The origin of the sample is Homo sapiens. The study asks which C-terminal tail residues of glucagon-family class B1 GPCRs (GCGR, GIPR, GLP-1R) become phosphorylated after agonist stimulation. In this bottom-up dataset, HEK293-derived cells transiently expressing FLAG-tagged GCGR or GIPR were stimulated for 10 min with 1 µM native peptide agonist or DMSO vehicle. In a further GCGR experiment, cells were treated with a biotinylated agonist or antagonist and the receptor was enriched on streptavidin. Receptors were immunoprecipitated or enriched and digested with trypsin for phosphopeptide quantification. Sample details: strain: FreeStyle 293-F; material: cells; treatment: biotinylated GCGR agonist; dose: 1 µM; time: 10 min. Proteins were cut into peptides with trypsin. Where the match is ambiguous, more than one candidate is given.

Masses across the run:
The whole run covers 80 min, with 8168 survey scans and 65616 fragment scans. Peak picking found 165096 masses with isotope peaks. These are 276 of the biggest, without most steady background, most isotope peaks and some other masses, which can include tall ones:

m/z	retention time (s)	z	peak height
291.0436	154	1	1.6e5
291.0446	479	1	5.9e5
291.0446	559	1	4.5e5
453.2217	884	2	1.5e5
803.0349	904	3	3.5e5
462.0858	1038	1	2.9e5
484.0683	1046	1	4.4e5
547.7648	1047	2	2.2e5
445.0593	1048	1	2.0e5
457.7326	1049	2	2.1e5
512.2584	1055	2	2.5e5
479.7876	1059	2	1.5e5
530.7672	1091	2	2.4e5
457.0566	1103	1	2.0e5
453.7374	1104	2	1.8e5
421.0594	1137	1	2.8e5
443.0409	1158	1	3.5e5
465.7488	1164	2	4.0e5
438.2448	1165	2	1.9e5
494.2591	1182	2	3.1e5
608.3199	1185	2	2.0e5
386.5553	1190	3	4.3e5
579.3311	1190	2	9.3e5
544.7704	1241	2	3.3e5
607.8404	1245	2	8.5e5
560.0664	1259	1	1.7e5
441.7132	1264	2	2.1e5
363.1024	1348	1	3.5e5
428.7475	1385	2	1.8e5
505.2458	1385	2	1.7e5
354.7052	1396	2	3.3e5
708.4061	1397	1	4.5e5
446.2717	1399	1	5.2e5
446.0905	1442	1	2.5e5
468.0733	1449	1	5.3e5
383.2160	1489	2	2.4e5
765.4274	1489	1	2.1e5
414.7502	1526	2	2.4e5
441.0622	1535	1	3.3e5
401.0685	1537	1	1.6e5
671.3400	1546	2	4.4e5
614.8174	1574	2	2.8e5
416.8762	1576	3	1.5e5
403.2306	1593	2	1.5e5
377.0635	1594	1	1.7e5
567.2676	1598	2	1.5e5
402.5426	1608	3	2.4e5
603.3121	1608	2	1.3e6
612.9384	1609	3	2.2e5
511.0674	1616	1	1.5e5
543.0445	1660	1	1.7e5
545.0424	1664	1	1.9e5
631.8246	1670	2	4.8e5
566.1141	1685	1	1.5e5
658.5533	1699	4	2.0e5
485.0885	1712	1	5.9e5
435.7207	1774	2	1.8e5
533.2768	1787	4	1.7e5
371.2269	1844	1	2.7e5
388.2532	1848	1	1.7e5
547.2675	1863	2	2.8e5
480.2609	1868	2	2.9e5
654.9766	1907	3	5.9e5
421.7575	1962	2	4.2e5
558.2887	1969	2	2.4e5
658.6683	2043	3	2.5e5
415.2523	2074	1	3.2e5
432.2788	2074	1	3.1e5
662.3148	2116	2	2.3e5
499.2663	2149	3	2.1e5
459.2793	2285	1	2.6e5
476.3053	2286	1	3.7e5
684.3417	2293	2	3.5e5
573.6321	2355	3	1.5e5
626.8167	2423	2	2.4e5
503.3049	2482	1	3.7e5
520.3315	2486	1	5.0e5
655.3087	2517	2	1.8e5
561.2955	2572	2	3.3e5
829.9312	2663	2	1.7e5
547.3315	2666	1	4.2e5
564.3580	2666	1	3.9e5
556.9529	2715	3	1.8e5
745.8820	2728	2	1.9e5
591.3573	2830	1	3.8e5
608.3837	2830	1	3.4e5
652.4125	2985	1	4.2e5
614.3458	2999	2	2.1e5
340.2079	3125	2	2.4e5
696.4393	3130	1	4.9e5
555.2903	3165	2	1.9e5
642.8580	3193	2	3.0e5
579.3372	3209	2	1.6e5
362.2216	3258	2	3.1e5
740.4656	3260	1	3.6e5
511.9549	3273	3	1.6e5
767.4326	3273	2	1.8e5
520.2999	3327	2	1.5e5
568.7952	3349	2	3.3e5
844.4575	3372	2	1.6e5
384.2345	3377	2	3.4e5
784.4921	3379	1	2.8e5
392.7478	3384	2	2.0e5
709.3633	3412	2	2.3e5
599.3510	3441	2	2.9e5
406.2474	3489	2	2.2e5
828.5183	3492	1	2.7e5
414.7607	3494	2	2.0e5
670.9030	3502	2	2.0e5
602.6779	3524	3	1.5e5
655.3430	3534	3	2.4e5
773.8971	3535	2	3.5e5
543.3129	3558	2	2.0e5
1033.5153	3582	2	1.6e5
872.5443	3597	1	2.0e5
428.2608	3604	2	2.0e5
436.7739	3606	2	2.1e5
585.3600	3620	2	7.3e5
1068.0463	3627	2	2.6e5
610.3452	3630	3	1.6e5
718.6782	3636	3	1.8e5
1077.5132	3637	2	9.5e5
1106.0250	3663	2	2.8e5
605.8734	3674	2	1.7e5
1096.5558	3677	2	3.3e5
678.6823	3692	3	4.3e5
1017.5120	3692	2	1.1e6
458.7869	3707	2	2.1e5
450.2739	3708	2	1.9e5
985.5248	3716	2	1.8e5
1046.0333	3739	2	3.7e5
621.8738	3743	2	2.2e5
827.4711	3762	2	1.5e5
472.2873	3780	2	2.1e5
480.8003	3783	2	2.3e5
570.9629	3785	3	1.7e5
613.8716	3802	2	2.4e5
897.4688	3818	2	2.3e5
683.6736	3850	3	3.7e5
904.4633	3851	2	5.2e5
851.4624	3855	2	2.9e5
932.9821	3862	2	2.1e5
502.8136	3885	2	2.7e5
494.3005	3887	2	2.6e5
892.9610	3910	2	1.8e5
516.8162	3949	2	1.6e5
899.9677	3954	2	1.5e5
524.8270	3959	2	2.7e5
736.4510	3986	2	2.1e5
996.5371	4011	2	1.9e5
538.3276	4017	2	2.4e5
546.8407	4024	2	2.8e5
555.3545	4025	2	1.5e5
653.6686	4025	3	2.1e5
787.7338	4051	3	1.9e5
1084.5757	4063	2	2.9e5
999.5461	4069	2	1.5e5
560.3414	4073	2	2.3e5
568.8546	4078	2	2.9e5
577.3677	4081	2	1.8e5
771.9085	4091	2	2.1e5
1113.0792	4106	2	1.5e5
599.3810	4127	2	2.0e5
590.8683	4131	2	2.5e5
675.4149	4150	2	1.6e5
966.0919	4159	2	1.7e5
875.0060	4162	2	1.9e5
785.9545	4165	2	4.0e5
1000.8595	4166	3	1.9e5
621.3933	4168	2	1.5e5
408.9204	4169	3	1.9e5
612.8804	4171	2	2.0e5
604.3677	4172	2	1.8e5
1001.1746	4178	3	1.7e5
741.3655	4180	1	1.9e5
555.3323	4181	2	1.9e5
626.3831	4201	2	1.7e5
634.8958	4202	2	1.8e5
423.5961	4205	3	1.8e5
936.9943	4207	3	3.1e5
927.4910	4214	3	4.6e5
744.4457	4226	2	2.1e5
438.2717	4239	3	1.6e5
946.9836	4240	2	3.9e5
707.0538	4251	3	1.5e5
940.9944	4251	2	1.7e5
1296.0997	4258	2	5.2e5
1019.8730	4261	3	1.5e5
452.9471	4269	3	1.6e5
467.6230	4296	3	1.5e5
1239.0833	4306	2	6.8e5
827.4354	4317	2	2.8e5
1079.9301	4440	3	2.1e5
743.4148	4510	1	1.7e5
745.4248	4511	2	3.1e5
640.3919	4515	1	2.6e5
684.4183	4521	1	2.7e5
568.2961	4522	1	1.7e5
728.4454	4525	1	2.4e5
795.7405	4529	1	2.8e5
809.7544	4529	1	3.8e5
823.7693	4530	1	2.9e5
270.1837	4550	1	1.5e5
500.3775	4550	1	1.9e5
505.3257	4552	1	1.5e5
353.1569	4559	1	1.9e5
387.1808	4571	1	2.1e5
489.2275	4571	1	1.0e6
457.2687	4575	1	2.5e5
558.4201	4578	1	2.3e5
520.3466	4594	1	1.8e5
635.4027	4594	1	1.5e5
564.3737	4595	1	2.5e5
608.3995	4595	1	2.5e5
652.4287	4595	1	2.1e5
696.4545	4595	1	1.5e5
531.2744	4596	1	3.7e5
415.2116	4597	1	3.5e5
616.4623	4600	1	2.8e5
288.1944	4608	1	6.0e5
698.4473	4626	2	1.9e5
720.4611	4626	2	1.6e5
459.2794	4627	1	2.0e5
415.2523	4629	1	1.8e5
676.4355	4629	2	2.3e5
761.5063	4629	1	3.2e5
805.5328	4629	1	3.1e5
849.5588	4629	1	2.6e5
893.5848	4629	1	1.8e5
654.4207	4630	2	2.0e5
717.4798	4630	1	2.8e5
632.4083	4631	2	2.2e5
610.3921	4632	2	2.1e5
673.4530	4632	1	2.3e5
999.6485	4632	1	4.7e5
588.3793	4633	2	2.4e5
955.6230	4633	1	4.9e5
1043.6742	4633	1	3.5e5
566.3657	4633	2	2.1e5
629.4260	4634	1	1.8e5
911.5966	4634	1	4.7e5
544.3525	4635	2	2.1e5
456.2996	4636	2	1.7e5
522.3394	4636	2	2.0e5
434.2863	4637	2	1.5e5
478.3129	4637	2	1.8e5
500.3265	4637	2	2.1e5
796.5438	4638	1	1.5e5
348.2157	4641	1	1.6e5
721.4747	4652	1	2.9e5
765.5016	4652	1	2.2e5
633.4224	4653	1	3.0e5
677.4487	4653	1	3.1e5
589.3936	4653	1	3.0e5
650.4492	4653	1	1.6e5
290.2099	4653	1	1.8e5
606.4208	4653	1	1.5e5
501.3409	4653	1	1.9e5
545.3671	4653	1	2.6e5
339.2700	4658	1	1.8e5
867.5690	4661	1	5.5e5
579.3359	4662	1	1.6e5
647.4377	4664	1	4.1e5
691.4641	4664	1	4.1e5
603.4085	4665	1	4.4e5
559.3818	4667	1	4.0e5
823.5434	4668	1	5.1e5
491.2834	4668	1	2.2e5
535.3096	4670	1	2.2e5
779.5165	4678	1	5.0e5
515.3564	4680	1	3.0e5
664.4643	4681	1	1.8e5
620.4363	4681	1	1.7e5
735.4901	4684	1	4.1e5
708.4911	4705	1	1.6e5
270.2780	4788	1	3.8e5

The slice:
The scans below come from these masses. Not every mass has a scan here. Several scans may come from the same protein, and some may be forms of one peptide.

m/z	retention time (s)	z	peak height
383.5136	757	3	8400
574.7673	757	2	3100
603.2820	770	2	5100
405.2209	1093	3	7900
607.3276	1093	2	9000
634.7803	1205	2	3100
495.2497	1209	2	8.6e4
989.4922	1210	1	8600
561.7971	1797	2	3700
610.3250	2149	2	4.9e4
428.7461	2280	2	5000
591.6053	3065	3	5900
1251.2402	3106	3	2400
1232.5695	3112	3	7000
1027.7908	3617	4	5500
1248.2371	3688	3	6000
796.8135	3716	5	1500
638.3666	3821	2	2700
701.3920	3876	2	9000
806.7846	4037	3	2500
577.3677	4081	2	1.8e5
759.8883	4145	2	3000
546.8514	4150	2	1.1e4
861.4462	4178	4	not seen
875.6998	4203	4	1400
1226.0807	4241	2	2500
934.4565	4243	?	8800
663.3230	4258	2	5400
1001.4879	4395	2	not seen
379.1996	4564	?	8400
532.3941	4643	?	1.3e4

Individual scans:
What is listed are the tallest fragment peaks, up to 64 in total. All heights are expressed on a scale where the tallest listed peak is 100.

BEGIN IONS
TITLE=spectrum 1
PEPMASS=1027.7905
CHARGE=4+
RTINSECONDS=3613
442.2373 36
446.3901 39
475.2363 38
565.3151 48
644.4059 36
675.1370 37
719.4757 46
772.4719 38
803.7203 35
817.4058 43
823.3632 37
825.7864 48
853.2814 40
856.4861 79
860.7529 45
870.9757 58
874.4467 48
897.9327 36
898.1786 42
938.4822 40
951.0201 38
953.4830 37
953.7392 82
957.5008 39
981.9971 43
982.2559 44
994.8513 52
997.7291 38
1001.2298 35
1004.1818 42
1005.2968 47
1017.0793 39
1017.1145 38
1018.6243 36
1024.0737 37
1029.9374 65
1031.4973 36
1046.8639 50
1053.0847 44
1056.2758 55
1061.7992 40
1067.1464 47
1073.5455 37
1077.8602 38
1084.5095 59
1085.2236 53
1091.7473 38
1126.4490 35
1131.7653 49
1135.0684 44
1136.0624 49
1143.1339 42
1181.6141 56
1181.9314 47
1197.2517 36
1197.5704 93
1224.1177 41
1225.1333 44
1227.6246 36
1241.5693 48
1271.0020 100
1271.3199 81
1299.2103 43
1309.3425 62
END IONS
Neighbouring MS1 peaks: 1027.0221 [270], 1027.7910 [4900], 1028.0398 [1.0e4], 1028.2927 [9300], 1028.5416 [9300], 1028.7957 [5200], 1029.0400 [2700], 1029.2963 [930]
Fragment assignments: no assignments
Match: not identified

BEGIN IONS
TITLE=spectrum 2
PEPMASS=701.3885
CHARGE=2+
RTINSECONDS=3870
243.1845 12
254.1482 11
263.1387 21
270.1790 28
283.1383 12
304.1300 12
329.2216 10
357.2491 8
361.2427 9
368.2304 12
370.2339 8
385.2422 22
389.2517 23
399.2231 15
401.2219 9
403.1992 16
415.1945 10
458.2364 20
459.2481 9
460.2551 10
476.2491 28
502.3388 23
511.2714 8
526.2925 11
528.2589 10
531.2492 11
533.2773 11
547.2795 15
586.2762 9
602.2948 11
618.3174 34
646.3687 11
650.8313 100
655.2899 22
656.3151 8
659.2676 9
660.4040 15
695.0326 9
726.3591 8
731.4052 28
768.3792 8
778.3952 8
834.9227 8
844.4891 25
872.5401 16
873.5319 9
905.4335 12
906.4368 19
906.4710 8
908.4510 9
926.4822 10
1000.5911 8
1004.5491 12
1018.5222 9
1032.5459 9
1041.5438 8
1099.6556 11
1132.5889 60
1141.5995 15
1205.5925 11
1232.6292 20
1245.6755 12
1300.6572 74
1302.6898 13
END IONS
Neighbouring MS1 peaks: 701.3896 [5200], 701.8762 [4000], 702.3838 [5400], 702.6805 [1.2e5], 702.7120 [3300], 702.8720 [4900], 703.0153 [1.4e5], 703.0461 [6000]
Fragment assignments:
* 361.24 = y3 +ITK
* 660.40 = y5 +WL
* 1132.59 = y9
* 1245.68 = y10 +L
* 270.18 = b2 +[Carbamidomethyl]-VL
* 399.22 = b3 +E
* 528.26 = b4 +E
* 1041.54 = b8
Match: [Carbamidomethyl]-VLEEVDWLITK
Reliability: unlikely

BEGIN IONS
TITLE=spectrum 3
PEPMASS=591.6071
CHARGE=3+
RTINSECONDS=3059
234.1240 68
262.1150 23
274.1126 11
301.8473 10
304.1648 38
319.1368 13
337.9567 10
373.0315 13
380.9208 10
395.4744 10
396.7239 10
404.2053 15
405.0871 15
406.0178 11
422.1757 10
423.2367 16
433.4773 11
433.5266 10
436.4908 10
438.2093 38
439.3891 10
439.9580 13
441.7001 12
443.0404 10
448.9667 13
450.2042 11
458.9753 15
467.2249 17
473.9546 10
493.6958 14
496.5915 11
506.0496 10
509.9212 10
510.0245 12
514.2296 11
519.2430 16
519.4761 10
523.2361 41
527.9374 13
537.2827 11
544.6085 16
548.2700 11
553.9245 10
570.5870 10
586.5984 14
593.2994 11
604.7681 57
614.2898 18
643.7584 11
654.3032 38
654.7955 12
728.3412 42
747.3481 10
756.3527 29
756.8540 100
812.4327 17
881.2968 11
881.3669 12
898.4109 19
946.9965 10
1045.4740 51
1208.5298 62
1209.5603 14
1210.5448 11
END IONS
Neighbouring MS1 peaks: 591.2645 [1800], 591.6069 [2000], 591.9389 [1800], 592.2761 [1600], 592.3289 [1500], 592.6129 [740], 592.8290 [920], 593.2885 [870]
Fragment assignments:
* 519.24 = y5
* 898.41 = y8 +QNH
* 1045.47 = y9 +F
* 523.24 = y9++
* 1208.53 = y10 +Y
* 604.77 = y10++
* 654.30 = y11++ +V
* 262.12 = b2 +[Carbamidomethyl]-GF
* 319.14 = b3 +G
* 728.34 = b6 +FVY
* 756.35 = b13++
* 881.37 = y8-NH3
* 514.23 = y9-H2O++
* 747.35 = b13-H2O++
* 234.12 = a2
* 304.16 = internal GFV
* 467.22 = internal GFVY
Match: [Carbamidomethyl]-GFGFVYFQNHDAADK
Reliability: possible

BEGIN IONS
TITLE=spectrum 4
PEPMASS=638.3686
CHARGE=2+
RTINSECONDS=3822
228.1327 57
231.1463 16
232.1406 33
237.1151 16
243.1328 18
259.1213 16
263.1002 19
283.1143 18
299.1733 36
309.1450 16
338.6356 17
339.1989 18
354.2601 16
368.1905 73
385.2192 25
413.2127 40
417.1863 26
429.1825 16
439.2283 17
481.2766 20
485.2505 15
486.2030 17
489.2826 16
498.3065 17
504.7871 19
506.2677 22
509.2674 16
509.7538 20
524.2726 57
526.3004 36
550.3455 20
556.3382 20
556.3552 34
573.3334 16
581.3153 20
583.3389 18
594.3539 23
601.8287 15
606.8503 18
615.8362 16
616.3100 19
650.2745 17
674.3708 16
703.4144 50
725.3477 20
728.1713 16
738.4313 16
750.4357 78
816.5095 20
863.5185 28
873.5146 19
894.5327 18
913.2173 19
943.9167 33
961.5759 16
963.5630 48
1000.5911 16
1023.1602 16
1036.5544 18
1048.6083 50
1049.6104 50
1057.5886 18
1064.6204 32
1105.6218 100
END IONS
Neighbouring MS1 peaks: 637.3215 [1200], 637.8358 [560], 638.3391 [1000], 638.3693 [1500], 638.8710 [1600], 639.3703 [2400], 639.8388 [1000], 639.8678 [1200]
Fragment assignments:
* 524.27 = y4
* 750.44 = y6 +LL
* 863.52 = y7 +I
* 489.28 = y8++ +N
* 1048.61 = y9 +A
* 1105.62 = y10 +G
* 228.13 = b2 +[Carbamidomethyl]-LG
* 299.17 = b3 +A
* 413.21 = b4 +N
* 526.30 = b5 +I
* 506.27 = y4-H2O
* 509.27 = b5-NH3
* 385.22 = a4
* 1049.61 = y9 13C
Match: [Carbamidomethyl]-LGANILLETFK
Reliability: probable

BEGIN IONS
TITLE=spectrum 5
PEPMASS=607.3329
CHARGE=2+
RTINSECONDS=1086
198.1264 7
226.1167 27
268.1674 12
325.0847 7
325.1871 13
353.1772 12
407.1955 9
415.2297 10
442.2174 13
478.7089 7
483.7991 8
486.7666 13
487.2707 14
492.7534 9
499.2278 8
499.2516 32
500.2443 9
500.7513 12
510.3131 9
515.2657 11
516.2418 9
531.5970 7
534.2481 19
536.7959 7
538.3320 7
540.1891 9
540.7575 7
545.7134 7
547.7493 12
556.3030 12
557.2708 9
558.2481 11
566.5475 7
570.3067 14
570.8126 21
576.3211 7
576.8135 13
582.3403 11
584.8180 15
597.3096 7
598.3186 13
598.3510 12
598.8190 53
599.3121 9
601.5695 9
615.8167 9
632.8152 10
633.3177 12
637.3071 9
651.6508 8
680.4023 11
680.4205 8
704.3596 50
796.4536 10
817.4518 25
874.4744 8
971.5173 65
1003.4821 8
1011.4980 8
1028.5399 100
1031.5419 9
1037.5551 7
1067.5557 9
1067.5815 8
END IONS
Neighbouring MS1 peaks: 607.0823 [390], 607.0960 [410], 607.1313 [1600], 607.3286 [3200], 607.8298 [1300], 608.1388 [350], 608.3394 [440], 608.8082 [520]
Fragment assignments:
* 534.25 = y5
* 633.32 = y6 +V
* 704.36 = y7 +A
* 817.45 = y8 +L
* 874.47 = y9 +G
* 971.52 = y10 +P
* 1028.54 = y11 +G
* 510.31 = b5
* 680.40 = b7 +AV
* 1067.56 = b11
* 516.24 = y5-H2O
* 1011.50 = y11-NH3
* 226.12 = b2-NH3
* 598.32 = prec-H2O++
* 598.82 = prec-NH3++
* 268.17 = internal PGL
* 325.19 = internal GPGL
Match: [Carbamidomethyl]-KGPGLAVQSGDK
Reliability: probable

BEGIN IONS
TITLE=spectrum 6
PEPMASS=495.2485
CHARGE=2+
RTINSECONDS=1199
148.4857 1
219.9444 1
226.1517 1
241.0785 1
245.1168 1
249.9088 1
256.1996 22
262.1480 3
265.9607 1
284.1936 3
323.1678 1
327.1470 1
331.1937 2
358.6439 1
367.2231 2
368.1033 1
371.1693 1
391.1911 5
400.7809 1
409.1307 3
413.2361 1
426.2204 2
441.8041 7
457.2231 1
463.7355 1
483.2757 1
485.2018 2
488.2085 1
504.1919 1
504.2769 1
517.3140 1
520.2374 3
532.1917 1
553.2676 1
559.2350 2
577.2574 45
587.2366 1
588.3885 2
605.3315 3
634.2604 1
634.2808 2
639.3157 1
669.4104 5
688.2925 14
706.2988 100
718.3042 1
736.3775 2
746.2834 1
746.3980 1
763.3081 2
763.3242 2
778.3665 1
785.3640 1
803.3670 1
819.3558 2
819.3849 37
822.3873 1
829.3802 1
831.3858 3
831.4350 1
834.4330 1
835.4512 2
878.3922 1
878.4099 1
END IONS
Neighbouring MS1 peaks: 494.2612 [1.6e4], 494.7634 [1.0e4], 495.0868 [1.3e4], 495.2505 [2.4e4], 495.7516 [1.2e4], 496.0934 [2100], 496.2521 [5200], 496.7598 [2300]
Fragment assignments:
* 262.15 = y2 +SR
* 391.19 = y3 +E
* 520.24 = y4 +E
* 577.26 = y5 +G
* 706.30 = y6 +E
* 819.38 = y7 +L
* 284.19 = b2 +[Carbamidomethyl]-LL
* 413.24 = b3 +E
* 688.29 = y6-H2O
* 256.20 = a2
Match: [Carbamidomethyl]-LLEGEESR
Reliability: probable

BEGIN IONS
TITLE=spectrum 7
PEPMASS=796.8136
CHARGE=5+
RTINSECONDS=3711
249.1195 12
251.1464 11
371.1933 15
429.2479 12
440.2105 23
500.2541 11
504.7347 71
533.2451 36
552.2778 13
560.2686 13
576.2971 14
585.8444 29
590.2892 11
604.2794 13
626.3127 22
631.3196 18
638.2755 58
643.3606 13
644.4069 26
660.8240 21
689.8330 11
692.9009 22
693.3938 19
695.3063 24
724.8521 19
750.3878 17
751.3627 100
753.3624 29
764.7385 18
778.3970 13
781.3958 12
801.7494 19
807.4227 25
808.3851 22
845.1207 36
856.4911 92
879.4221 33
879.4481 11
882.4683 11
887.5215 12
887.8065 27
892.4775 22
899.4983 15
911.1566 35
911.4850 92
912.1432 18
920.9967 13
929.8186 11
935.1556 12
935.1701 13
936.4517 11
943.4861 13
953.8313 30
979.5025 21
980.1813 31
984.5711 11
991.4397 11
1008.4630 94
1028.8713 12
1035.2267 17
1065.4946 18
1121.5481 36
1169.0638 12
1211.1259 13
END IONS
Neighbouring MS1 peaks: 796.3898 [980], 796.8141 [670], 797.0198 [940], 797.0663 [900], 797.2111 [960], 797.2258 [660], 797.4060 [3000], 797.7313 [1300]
Fragment assignments:
* 644.41 = y6
* 856.49 = y8 +PD
* 984.57 = y9 +K
* 585.84 = y11++ +VS
* 643.36 = y12++ +D
* 429.25 = y12+++
* 692.90 = y13++ +V
* 911.16 = y24+++
* 953.83 = y25+++ +Q
* 251.15 = b2 +LH
* 638.28 = b5 +EEE
* 751.36 = b6 +I
* 879.42 = b7 +Q
* 440.21 = b7++
* 1008.46 = b8 +E
* 504.73 = b8++
* 1121.55 = b9 +L
* 660.82 = b11++ +QA
* 724.85 = b12++ +Q
* 781.40 = b13++ +I
* 991.44 = b8-NH3
* 552.28 = b9-H2O++
* 371.19 = internal EIQ
* 911.49 = y24+++ 13C
Match: LHEEEIQELQAQIQEQH[Carbamidomethyl]VQIDVDVSKPDLTAALR
Reliability: possible
Not ruled out: LHEEEIQELQAQIQEQHVQID[Carbamidomethyl]VDVSKPDLTAALR (unlikely); LHEEEIQELQAQIQE[Carbamidomethyl]QHVQIDVDVSKPDLTAALR (unlikely)
Same sequence; the site is what is uncertain.

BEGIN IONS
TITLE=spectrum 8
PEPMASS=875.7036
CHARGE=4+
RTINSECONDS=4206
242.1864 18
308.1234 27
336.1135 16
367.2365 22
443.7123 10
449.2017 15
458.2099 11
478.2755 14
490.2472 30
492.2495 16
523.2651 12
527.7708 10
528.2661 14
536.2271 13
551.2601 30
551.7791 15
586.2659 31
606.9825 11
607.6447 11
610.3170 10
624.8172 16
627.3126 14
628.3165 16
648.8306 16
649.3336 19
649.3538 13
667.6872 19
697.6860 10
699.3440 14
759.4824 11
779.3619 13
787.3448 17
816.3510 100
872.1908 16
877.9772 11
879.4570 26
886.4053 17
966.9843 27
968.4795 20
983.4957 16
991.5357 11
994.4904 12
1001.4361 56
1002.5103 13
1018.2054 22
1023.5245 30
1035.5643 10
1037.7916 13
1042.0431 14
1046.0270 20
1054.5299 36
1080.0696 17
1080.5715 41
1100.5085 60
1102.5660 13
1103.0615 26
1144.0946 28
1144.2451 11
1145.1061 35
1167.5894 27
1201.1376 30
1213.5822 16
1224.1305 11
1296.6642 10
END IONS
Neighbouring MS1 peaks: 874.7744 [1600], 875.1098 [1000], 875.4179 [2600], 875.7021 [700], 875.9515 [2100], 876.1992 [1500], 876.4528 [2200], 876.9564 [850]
Fragment assignments:
* 490.25 = y4
* 627.31 = y5 +H
* 787.34 = y6 +C[Carbamidomethyl]
* 886.41 = y7 +V
* 443.71 = y7++
* 1001.44 = y8 +D
* 1100.51 = y9 +V
* 1213.58 = y10 +I
* 1002.51 = y17++
* 1046.03 = y18++ +S
* 697.69 = y18+++
* 1102.57 = y19++ +L
* 336.11 = b2 +[Carbamidomethyl]-DY
* 449.20 = b3 +I
* 586.27 = b4 +H
* 699.34 = b5 +I
* 983.50 = b8 +NIG
* 492.25 = b8++
* 1054.53 = b9 +A
* 527.77 = b9++
* 1296.66 = b11 +LE
* 648.83 = b11++
* 606.98 = b16+++
* 966.98 = b17++ +N
* 1023.52 = b18++ +I
* 1080.07 = b19++ +L
* 1144.09 = b20++ +Q
* 308.12 = a2
* 478.28 = internal IHIN
* 649.33 = b11++ 13C
* 1080.57 = b19++ 13C
* 1103.06 = y19++ 13C
Match: [Carbamidomethyl]-DYIHINIGALELSANHNILQIVDVC[Carbamidomethyl]HDVEK
Reliability: possible
Not ruled out: DYIH[Carbamidomethyl]INIGALELSANHNILQIVDVC[Carbamidomethyl]HDVEK (unlikely); D[Carbamidomethyl]YIHINIGALELSANHNILQIVDVC[Carbamidomethyl]HDVEK (unlikely)
Same sequence; the site is what is uncertain.

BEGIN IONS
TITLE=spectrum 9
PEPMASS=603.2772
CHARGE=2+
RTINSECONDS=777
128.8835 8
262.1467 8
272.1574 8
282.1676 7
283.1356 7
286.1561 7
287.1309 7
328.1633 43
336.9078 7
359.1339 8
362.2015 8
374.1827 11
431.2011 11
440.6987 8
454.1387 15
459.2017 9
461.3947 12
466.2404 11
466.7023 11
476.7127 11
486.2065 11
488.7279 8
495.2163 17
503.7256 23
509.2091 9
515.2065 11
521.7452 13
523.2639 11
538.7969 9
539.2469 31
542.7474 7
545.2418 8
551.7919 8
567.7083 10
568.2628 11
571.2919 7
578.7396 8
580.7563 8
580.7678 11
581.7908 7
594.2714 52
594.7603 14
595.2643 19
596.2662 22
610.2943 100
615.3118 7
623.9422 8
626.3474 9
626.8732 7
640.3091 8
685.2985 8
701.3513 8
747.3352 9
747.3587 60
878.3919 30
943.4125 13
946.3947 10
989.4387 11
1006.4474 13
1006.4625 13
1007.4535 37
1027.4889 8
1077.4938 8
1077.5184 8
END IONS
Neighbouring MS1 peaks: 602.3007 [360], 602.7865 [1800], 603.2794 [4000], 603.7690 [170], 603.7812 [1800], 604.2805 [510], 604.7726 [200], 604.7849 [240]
Fragment assignments:
* 466.24 = y3 +YQR
* 523.26 = y4 +G
* 610.29 = y5 +S
* 747.36 = y6 +H
* 374.18 = y6++
* 878.39 = y7 +M
* 1006.45 = y8 +Q
* 503.73 = y8++
* 1077.49 = y9 +A
* 539.25 = y9++
* 328.16 = b3 +[Carbamidomethyl]-AAQ
* 459.20 = b4 +M
* 596.27 = b5 +H
* 286.16 = y2-NH3
* 989.44 = y8-NH3
* 495.22 = y8-NH3++
* 568.26 = a5
* 594.27 = prec-H2O++
* 594.76 = prec-NH3++
* 595.26 = prec-NH3++ 13C
Match: [Carbamidomethyl]-AAQMHSGYQR
Reliability: probable

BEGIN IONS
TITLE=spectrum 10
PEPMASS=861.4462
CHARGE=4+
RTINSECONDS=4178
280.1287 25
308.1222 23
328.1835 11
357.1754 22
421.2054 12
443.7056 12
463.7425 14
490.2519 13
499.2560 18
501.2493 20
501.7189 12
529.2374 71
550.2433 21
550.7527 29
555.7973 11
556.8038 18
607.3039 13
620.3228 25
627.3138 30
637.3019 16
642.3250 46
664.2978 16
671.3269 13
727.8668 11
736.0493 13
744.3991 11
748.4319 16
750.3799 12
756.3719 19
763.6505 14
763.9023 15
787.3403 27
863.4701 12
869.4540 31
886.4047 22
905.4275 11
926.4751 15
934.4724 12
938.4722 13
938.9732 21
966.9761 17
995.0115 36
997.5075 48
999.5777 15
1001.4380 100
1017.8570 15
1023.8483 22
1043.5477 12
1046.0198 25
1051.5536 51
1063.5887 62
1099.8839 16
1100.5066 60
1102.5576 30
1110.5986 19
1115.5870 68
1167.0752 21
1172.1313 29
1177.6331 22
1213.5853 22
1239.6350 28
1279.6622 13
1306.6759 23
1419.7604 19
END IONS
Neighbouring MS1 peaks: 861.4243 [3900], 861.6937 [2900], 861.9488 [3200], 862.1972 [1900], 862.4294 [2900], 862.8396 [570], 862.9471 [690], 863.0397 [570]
Fragment assignments:
* 490.25 = y4
* 627.31 = y5 +H
* 787.34 = y6 +C[Carbamidomethyl]
* 886.40 = y7 +V
* 443.71 = y7++
* 1001.44 = y8 +D
* 1100.51 = y9 +V
* 550.75 = y9++
* 1213.59 = y10 +I
* 607.30 = y10++
* 671.33 = y11++ +Q
* 727.87 = y12++ +L
* 966.98 = y16++
* 1046.02 = y18++ +SA
* 1102.56 = y19++ +L
* 1167.08 = y20++ +E
* 934.47 = y25+++
* 1017.86 = y27+++ +HI
* 763.65 = y27++++
* 529.24 = b4
* 642.33 = b5 +I
* 756.37 = b6 +N
* 869.45 = b7 +I
* 926.48 = b8 +G
* 463.74 = b8++
* 997.51 = b9 +A
* 499.26 = b9++
* 1110.60 = b10 +L
* 555.80 = b10++
* 1239.64 = b11 +E
* 620.32 = b11++
* 938.47 = b17++
* 995.01 = b18++ +I
* 1051.55 = b19++ +L
* 1115.59 = b20++ +Q
* 1172.13 = b21++ +I
* 501.25 = a4
* 763.90 = y27++++ 13C
* 938.97 = b17++ 13C
Match: DYIHINIGALELSANHNILQIVDVC[Carbamidomethyl]HDVEK
Reliability: confident

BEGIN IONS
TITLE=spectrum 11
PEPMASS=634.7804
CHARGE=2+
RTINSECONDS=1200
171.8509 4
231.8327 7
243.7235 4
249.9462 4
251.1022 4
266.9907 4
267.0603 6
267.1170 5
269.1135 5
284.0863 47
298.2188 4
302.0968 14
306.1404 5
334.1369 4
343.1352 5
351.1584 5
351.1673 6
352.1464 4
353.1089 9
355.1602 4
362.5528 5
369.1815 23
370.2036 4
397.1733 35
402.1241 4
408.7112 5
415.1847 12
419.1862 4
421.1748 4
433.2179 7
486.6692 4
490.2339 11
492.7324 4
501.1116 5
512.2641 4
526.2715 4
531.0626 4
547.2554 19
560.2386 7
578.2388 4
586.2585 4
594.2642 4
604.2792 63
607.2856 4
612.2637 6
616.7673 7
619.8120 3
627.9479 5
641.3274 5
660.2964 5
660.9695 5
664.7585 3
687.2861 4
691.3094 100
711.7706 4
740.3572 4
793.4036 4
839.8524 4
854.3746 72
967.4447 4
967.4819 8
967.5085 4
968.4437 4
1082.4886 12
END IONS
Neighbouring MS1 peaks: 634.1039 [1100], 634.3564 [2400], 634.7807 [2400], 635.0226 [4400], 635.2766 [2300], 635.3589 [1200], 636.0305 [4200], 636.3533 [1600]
Fragment assignments:
* 433.22 = y5
* 490.23 = y6 +G
* 547.26 = y7 +G
* 604.28 = y8 +G
* 691.31 = y9 +S
* 854.37 = y10 +Y
* 967.44 = y11 +I
* 1082.49 = y12 +D
* 302.10 = b2 +E[Carbamidomethyl]D
* 415.18 = b3 +I
* 578.24 = b4 +Y
* 586.26 = y8-H2O
* 284.09 = b2-H2O
* 397.17 = b3-H2O
* 560.24 = b4-H2O
* 251.10 = internal YS
* 968.44 = y11 13C
Match: E[Carbamidomethyl]DIYSGGGGGGSR
Reliability: possible
Not ruled out: [Carbamidomethyl]-EDIYSGGGGGGSR (unlikely); ED[Carbamidomethyl]IYSGGGGGGSR (unlikely)
Same sequence; the site is what is uncertain.

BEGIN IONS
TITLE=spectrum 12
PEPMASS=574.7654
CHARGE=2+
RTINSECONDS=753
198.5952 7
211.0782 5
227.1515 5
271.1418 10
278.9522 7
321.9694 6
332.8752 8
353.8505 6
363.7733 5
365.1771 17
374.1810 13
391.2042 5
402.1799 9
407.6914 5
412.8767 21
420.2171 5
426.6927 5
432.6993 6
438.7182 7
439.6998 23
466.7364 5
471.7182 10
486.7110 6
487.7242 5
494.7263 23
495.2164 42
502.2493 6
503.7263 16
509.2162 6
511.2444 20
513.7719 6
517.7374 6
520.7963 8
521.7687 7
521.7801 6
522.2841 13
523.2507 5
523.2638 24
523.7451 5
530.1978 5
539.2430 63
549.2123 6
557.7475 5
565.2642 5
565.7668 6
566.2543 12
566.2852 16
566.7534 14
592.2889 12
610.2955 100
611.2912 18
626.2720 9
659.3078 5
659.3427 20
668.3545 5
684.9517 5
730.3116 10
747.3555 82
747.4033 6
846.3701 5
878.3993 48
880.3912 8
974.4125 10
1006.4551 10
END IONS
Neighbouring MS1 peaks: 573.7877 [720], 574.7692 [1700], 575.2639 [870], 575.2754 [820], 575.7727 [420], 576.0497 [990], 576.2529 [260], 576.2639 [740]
Against scan 9, this peptide measures about 57.02 Da lighter. Recurring here: scan 9's y4, y5, y6, y6++, y7, y8 and y8++. Moved by the same mass: that scan's b3 to 271.14, b4 to 402.18, b5 to 539.24.
Fragment assignments:
* 523.26 = y4
* 610.30 = y5 +S
* 747.36 = y6 +H
* 374.18 = y6++
* 878.40 = y7 +M
* 439.70 = y7++
* 1006.46 = y8 +Q
* 503.73 = y8++
* 271.14 = b3 +AAQ
* 402.18 = b4 +M
* 539.24 = b5 +H
* 626.27 = b6 +S
* 846.37 = b8 +GY
* 974.41 = b9 +Q
* 592.29 = y5-H2O
* 365.18 = y6-H2O++
* 494.73 = y8-H2O++
* 495.22 = y8-NH3++
* 511.24 = a5
* 565.77 = prec-H2O++
* 566.25 = prec-NH3++
* 566.75 = prec-NH3++ 13C
Match: AAQMHSGYQR
Reliability: confident

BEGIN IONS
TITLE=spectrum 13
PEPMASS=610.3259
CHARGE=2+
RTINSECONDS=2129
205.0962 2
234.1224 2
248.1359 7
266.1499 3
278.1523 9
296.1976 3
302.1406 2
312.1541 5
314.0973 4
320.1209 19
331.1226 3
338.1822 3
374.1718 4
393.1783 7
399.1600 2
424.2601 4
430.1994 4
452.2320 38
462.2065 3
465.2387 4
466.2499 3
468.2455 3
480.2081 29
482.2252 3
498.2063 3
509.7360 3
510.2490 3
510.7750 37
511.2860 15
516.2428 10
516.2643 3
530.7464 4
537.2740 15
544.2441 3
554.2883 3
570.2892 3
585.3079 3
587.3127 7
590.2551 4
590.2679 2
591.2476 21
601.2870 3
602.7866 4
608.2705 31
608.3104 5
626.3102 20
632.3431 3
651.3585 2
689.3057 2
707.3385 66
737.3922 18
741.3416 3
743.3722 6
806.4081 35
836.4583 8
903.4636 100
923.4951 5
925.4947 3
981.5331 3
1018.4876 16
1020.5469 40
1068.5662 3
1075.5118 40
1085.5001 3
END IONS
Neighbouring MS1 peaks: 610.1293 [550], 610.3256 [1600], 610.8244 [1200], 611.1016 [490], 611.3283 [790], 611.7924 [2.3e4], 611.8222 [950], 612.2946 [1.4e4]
Fragment assignments:
* 338.18 = y2 +YR
* 537.27 = y5 +GAA
* 737.39 = y7 +SL
* 836.46 = y8 +V
* 923.50 = y9 +S
* 1020.55 = y10 +P
* 510.78 = y10++
* 570.29 = b6
* 465.24 = b5-H2O
Match: AQPSVSLGAAYR
Reliability: confident

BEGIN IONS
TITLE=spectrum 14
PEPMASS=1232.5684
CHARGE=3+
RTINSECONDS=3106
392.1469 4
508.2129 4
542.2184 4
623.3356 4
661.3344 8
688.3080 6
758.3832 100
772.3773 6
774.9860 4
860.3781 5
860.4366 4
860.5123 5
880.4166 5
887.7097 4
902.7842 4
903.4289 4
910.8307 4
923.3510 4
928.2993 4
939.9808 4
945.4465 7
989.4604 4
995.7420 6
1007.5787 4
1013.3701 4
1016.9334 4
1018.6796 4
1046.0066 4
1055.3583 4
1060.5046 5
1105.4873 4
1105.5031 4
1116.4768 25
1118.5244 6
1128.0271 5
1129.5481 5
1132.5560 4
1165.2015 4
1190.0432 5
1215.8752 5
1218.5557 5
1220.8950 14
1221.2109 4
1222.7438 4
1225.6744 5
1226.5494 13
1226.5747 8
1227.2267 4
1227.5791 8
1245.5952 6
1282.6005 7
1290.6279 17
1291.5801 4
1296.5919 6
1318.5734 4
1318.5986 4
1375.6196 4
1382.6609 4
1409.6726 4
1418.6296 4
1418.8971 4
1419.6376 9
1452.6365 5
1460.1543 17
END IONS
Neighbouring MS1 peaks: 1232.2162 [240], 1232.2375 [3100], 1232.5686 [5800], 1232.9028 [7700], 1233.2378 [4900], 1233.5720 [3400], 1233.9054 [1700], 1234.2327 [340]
Fragment assignments:
* 661.33 = y5
* 758.38 = y6 +P
* 1060.50 = y9 +NST
* 1245.60 = y11 +NA
* 772.38 = y15++
* 945.45 = y18++ +MSQ
* 1382.66 = y27++
* 688.31 = b7
* 1116.48 = b12
* 1227.58 = y11-H2O
* 1118.52 = y21-NH3++
* 1409.67 = y28-NH3++
* 508.21 = b6-NH3
* 1226.55 = prec-NH3+++
Match: GQPGNAYDGAGQPSAAYLSMSQGAVANANSTPPPYER picked at isotope +1
Reliability: likely
Not ruled out: GQPGNAYDGAGQPSAAYLSMSQ[Deamidated]GAVANANSTPPPYER (unlikely)
The extra dalton could be deamidation or an isotope peak.

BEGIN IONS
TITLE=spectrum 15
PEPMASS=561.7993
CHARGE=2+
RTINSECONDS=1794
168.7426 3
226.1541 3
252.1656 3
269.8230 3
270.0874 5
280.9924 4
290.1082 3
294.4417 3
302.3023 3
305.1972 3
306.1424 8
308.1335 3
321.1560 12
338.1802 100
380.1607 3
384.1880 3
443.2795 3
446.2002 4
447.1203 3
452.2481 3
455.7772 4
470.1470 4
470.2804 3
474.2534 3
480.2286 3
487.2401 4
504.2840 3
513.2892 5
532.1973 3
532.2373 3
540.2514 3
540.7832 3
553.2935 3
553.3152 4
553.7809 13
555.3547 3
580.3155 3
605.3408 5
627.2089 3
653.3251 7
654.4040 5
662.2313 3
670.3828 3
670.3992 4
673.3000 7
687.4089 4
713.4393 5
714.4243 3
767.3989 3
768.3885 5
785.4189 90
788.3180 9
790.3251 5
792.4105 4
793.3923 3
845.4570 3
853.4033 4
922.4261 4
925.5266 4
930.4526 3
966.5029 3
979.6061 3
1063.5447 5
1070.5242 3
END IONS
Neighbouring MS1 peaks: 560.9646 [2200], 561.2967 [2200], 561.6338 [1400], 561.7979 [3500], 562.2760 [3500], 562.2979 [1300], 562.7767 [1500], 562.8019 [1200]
Fragment assignments:
* 338.18 = y2 +YR
* 540.25 = y4 +SD
* 653.33 = y5 +L
* 853.40 = y7 +AE
* 966.50 = y8 +L
* 470.28 = b4
* 670.38 = b6 +LS
* 785.42 = b7 +D
* 321.16 = y2-NH3
* 767.40 = b7-H2O
* 768.39 = b7-NH3
* 930.45 = b8-H2O
* 553.29 = prec-NH3++
Match: RLAELSDYR
Reliability: confident

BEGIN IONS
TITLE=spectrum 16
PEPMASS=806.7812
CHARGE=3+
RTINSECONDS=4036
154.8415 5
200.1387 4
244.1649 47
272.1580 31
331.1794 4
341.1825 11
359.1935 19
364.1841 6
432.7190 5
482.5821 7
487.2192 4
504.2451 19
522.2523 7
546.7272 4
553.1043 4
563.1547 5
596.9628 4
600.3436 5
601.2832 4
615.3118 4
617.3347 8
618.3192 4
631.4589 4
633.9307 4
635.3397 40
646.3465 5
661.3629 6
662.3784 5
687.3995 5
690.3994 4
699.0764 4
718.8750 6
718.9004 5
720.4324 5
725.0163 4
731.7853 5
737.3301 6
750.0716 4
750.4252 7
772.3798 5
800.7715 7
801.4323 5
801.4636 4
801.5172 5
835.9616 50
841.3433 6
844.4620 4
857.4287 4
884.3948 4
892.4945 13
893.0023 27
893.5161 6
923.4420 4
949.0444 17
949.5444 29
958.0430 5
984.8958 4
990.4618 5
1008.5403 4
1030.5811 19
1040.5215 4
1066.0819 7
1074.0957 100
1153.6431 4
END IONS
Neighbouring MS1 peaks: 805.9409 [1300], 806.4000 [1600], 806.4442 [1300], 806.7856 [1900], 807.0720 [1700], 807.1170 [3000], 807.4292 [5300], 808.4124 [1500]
Fragment assignments:
* 661.36 = y5
* 1040.52 = y8 +NHQ
* 835.96 = y14++
* 892.49 = y15++ +L
* 949.04 = y16++ +L
* 1030.58 = y17++ +Y
* 1074.10 = y18++ +S
* 272.16 = b2 +[Carbamidomethyl]-TL
* 359.19 = b3 +S
* 522.25 = b4 +Y
* 635.34 = b5 +L
* 341.18 = b3-H2O
* 504.25 = b4-H2O
* 617.33 = b5-H2O
* 244.16 = a2
* 800.77 = prec-H2O+++
* 364.18 = internal LSY
* 893.00 = y15++ 13C
* 949.54 = y16++ 13C
Match: [Carbamidomethyl]-TLSYLLPAIVHINHQPFLER
Reliability: unlikely

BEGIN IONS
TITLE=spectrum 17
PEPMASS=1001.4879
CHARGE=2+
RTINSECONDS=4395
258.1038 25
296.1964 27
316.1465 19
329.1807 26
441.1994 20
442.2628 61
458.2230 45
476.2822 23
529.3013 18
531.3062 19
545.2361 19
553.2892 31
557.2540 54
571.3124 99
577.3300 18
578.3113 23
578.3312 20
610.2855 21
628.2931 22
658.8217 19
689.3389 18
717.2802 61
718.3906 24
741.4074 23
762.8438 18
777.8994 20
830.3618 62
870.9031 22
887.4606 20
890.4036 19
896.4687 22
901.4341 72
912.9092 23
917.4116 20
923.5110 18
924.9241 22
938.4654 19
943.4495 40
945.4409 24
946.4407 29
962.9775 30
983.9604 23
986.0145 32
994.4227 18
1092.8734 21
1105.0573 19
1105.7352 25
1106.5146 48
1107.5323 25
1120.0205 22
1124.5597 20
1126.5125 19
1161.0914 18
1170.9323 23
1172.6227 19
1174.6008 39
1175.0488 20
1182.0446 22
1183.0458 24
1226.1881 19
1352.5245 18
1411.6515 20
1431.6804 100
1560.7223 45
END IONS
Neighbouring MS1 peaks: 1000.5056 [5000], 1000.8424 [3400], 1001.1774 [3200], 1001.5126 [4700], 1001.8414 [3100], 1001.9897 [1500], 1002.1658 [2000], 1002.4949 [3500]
Fragment assignments:
* 557.25 = y4
* 717.28 = y5 +C[Carbamidomethyl]
* 830.36 = y6 +L
* 943.45 = y7 +L
* 1106.51 = y8 +Y
* 1431.68 = y11 +PLD
* 1560.72 = y12 +E
* 901.43 = y14++ +LQ
* 442.26 = b4
* 571.31 = b5 +E
* 896.47 = b8 +PLD
* 1172.62 = b10 +YL
* 296.20 = b3-H2O
* 329.18 = internal SLQ
* 458.22 = internal SLQE
Match: ISLQEPLDYLLC[Carbamidomethyl]C[Carbamidomethyl]IQH
Reliability: confident

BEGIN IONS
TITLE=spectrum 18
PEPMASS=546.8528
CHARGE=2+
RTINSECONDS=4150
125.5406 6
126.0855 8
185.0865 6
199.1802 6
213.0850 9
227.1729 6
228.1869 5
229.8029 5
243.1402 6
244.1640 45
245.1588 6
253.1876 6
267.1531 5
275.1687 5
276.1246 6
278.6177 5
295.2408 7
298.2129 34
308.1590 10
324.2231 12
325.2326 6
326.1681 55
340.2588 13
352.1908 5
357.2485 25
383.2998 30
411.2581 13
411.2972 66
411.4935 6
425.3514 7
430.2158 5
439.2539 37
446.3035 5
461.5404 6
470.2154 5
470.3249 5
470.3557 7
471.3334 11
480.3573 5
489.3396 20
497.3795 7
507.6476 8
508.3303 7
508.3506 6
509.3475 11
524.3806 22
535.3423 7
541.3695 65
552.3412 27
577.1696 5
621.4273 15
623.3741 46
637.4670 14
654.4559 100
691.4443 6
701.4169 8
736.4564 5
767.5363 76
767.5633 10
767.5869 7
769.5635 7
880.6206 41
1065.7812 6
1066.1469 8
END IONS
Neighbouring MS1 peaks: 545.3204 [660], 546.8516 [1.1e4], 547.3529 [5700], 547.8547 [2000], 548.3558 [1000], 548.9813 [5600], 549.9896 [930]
Fragment assignments:
* 244.16 = y2 +PK
* 357.25 = y3 +I
* 541.37 = y5 +AI
* 654.46 = y6 +L
* 767.54 = y7 +L
* 880.62 = y8 +L
* 489.34 = y9++ +P
* 213.09 = b2 +DP
* 326.17 = b3 +L
* 439.25 = b4 +L
* 552.34 = b5 +L
* 623.37 = b6 +A
* 736.46 = b7 +I
* 308.16 = b3-H2O
* 411.26 = a4
* 199.18 = internal LL-CO
* 227.17 = internal LL
* 298.21 = internal LLA
* 340.26 = internal LLL
* 411.30 = internal LLLA
* 508.35 = internal PLLLA
* 621.43 = internal PLLLAI
Match: DPLLLAIIPK
Reliability: confident

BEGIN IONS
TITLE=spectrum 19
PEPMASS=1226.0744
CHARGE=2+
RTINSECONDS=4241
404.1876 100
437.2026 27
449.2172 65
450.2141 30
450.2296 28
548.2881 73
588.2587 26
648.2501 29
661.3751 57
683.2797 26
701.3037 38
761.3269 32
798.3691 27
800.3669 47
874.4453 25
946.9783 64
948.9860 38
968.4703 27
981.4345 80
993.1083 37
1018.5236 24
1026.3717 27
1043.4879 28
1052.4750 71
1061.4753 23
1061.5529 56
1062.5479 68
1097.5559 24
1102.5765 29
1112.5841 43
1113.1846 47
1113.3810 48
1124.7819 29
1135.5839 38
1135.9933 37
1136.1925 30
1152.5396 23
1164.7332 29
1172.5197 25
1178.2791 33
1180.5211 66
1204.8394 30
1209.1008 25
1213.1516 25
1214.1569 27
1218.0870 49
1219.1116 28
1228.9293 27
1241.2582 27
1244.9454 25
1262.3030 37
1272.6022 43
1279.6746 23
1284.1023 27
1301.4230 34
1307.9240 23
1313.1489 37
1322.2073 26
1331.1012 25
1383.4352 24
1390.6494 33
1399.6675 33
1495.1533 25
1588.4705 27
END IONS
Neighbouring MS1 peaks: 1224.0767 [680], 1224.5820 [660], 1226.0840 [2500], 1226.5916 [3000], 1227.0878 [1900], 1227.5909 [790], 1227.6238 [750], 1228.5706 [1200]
Fragment assignments:
* 981.43 = y9
* 1052.48 = y10 +A
* 1180.52 = y11 +Q
* 1043.49 = b8
* 1172.52 = b9 +E
* 1399.67 = b11 +VQ
* 1390.65 = y13-H2O
Match: LMEPYYFVEVQAPADC[Carbamidomethyl]VSAVY
Reliability: likely

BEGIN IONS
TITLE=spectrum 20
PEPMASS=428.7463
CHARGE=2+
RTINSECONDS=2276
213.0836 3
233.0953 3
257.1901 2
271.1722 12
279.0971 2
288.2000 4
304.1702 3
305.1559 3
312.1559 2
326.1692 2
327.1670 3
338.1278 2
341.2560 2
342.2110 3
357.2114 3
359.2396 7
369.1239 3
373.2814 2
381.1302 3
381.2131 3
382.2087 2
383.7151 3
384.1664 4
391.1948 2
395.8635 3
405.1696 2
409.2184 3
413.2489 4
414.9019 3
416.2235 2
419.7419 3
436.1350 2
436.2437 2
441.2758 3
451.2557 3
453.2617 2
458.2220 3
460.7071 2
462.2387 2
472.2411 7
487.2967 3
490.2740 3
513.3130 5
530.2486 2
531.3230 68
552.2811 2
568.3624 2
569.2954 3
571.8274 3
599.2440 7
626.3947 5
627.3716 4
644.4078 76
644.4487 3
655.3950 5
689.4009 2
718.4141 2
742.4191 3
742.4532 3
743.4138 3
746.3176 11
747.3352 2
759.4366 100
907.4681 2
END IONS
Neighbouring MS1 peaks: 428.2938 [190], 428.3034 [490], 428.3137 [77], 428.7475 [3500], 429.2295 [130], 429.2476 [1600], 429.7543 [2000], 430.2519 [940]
Fragment assignments:
* 288.20 = y2 +LR
* 359.24 = y3 +A
* 531.32 = y5 +TA
* 644.41 = y6 +L
* 759.44 = y7 +D
* 213.08 = b2 +PD
* 326.17 = b3 +L
* 569.30 = b6 +TAA
* 271.17 = y2-NH3
* 342.21 = y3-NH3
* 413.25 = y4-NH3
* 513.31 = y5-H2O
* 626.39 = y6-H2O
* 627.37 = y6-NH3
* 742.42 = y7-NH3
* 419.74 = prec-H2O++
* 357.21 = internal LTAA
Match: PDLTAALR
Reliability: confident

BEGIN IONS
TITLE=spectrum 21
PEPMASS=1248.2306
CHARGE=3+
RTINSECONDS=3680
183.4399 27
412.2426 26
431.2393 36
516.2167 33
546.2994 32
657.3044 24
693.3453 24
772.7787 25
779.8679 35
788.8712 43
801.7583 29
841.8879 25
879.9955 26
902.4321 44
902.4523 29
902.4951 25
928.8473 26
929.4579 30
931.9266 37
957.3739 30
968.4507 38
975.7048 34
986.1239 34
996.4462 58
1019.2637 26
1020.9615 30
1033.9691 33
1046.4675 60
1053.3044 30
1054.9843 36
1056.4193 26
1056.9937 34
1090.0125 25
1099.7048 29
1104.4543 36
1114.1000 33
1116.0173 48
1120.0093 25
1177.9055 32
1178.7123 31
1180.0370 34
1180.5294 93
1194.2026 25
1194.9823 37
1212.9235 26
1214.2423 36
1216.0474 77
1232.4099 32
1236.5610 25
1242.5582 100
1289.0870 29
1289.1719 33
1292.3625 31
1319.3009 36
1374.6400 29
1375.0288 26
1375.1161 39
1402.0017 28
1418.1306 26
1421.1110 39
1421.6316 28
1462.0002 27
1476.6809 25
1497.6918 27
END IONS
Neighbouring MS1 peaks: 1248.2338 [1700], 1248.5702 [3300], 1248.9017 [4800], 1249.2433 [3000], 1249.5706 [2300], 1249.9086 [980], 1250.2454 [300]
Fragment assignments: no assignments
Match: unknown

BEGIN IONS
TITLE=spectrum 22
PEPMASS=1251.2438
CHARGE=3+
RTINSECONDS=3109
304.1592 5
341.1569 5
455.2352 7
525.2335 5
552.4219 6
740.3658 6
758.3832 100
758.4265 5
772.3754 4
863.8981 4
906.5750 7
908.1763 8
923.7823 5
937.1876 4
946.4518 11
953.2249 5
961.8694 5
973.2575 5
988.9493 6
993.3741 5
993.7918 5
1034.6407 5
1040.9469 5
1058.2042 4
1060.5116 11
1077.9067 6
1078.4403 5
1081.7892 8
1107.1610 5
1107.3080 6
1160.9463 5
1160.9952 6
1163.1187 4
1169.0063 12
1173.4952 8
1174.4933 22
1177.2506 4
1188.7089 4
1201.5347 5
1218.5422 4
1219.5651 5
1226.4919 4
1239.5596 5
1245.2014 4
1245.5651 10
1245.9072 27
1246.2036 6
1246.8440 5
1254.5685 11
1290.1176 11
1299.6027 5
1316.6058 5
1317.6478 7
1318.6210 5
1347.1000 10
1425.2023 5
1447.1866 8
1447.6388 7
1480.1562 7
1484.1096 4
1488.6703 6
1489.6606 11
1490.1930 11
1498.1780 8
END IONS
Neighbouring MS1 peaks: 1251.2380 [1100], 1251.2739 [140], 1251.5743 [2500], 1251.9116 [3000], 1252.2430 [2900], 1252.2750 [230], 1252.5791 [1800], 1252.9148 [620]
Fragment assignments: no assignments
Match: no reliable match

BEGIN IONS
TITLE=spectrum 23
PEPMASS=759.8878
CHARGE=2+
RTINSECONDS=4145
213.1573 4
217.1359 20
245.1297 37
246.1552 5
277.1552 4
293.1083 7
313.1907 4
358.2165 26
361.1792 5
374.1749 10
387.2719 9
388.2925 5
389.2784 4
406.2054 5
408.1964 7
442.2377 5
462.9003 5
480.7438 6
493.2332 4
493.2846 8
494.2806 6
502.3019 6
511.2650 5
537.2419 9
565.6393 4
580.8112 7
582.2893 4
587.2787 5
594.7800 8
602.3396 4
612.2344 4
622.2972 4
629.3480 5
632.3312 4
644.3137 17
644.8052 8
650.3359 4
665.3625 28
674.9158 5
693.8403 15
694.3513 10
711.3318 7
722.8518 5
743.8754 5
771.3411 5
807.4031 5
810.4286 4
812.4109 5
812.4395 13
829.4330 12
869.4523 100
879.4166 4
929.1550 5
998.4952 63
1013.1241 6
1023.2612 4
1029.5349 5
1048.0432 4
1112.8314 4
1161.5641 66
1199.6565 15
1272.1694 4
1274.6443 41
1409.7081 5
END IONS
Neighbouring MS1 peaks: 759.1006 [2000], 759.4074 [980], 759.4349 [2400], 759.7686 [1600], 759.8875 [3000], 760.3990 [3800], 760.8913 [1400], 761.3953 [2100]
Fragment assignments:
* 387.27 = y3 +VLR
* 502.30 = y4 +D
* 665.36 = y5 +Y
* 869.45 = y7 +GF
* 998.50 = y8 +E
* 1161.56 = y9 +Y
* 1274.64 = y10 +L
* 245.13 = b2 +LM
* 358.22 = b3 +L
* 217.14 = a2
* 277.16 = internal LY
* 408.20 = internal MLY
* 537.24 = internal MLYE
Match: LMLYEGFYDVLR
Reliability: confident

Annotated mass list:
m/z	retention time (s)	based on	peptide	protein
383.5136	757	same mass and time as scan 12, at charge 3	AAQMHSGYQR	RBM14
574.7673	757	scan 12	AAQMHSGYQR	RBM14
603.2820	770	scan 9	[Carbamidomethyl]-AAQMHSGYQR	RBM14
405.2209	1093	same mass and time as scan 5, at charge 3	[Carbamidomethyl]-KGPGLAVQSGDK	RBM14
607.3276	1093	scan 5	[Carbamidomethyl]-KGPGLAVQSGDK	RBM14
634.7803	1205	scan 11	E[Carbamidomethyl]DIYSGGGGGGSR (site uncertain)	HNRNPA0
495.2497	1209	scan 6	[Carbamidomethyl]-LLEGEESR	VIM (or a close relative)
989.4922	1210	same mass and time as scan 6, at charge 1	[Carbamidomethyl]-LLEGEESR	VIM (or a close relative)
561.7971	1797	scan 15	RLAELSDYR	RBM14
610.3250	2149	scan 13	AQPSVSLGAAYR	RBM14
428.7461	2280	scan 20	PDLTAALR	VIM (or a close relative)
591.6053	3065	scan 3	[Carbamidomethyl]-GFGFVYFQNHDAADK (uncertain)	HNRNPA0, if the peptide is right
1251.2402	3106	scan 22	no label	-
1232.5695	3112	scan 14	GQPGNAYDGAGQPSAAYLSMSQGAVANANSTPPPYER picked at isotope +1 (uncertain)	RBM14
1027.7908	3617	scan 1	no label	-
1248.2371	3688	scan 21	no label	-
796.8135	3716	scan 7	LHEEEIQELQAQIQEQH[Carbamidomethyl]VQIDVDVSKPDLTAALR (only a guess)	VIM, if the peptide is right
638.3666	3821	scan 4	[Carbamidomethyl]-LGANILLETFK	FANCI
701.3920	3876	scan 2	[Carbamidomethyl]-VLEEVDWLITK (only a guess)	FANCI, if the peptide is right
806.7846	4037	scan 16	[Carbamidomethyl]-TLSYLLPAIVHINHQPFLER (only a guess)	DDX5, if the peptide is right
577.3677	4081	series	likely a PEG-type polymer or detergent, in a series with steps of C2H4O	-
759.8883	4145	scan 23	LMLYEGFYDVLR	FANCI
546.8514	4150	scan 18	DPLLLAIIPK	XPO5
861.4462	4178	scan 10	DYIHINIGALELSANHNILQIVDVC[Carbamidomethyl]HDVEK	DDX5
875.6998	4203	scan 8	[Carbamidomethyl]-DYIHINIGALELSANHNILQIVDVC[Carbamidomethyl]HDVEK (only a guess)	DDX5, if the peptide is right
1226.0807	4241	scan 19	LMEPYYFVEVQAPADC[Carbamidomethyl]VSAVY (uncertain)	EFTUD2, if the peptide is right
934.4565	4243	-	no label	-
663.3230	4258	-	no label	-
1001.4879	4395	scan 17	ISLQEPLDYLLC[Carbamidomethyl]C[Carbamidomethyl]IQH	FANCI
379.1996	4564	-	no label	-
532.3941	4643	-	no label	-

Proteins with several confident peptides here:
- Scans 4, 17 and 23: 3 peptides of Fanconi anemia group I protein (FANCI, Q9NVI1). These scans cover residues 421-431, 603-614 and 658-673 of its 1328 residues. Scan 2 may belong here too.
- Scans 5, 9, 12, 13, 14 and 15: 5 peptides of RNA-binding protein 14 (RBM14, Q96PK6). These scans cover residues 153-164, 239-250, 542-578, 607-615 and 658-667 of its 669 residues.
- Scans 6 and 20: 2 peptides of Vimentin (VIM, P08670). These scans cover residues 263-270 and 403-410 of its 466 residues. Each could also come from a close relative. Scan 7 may belong here too.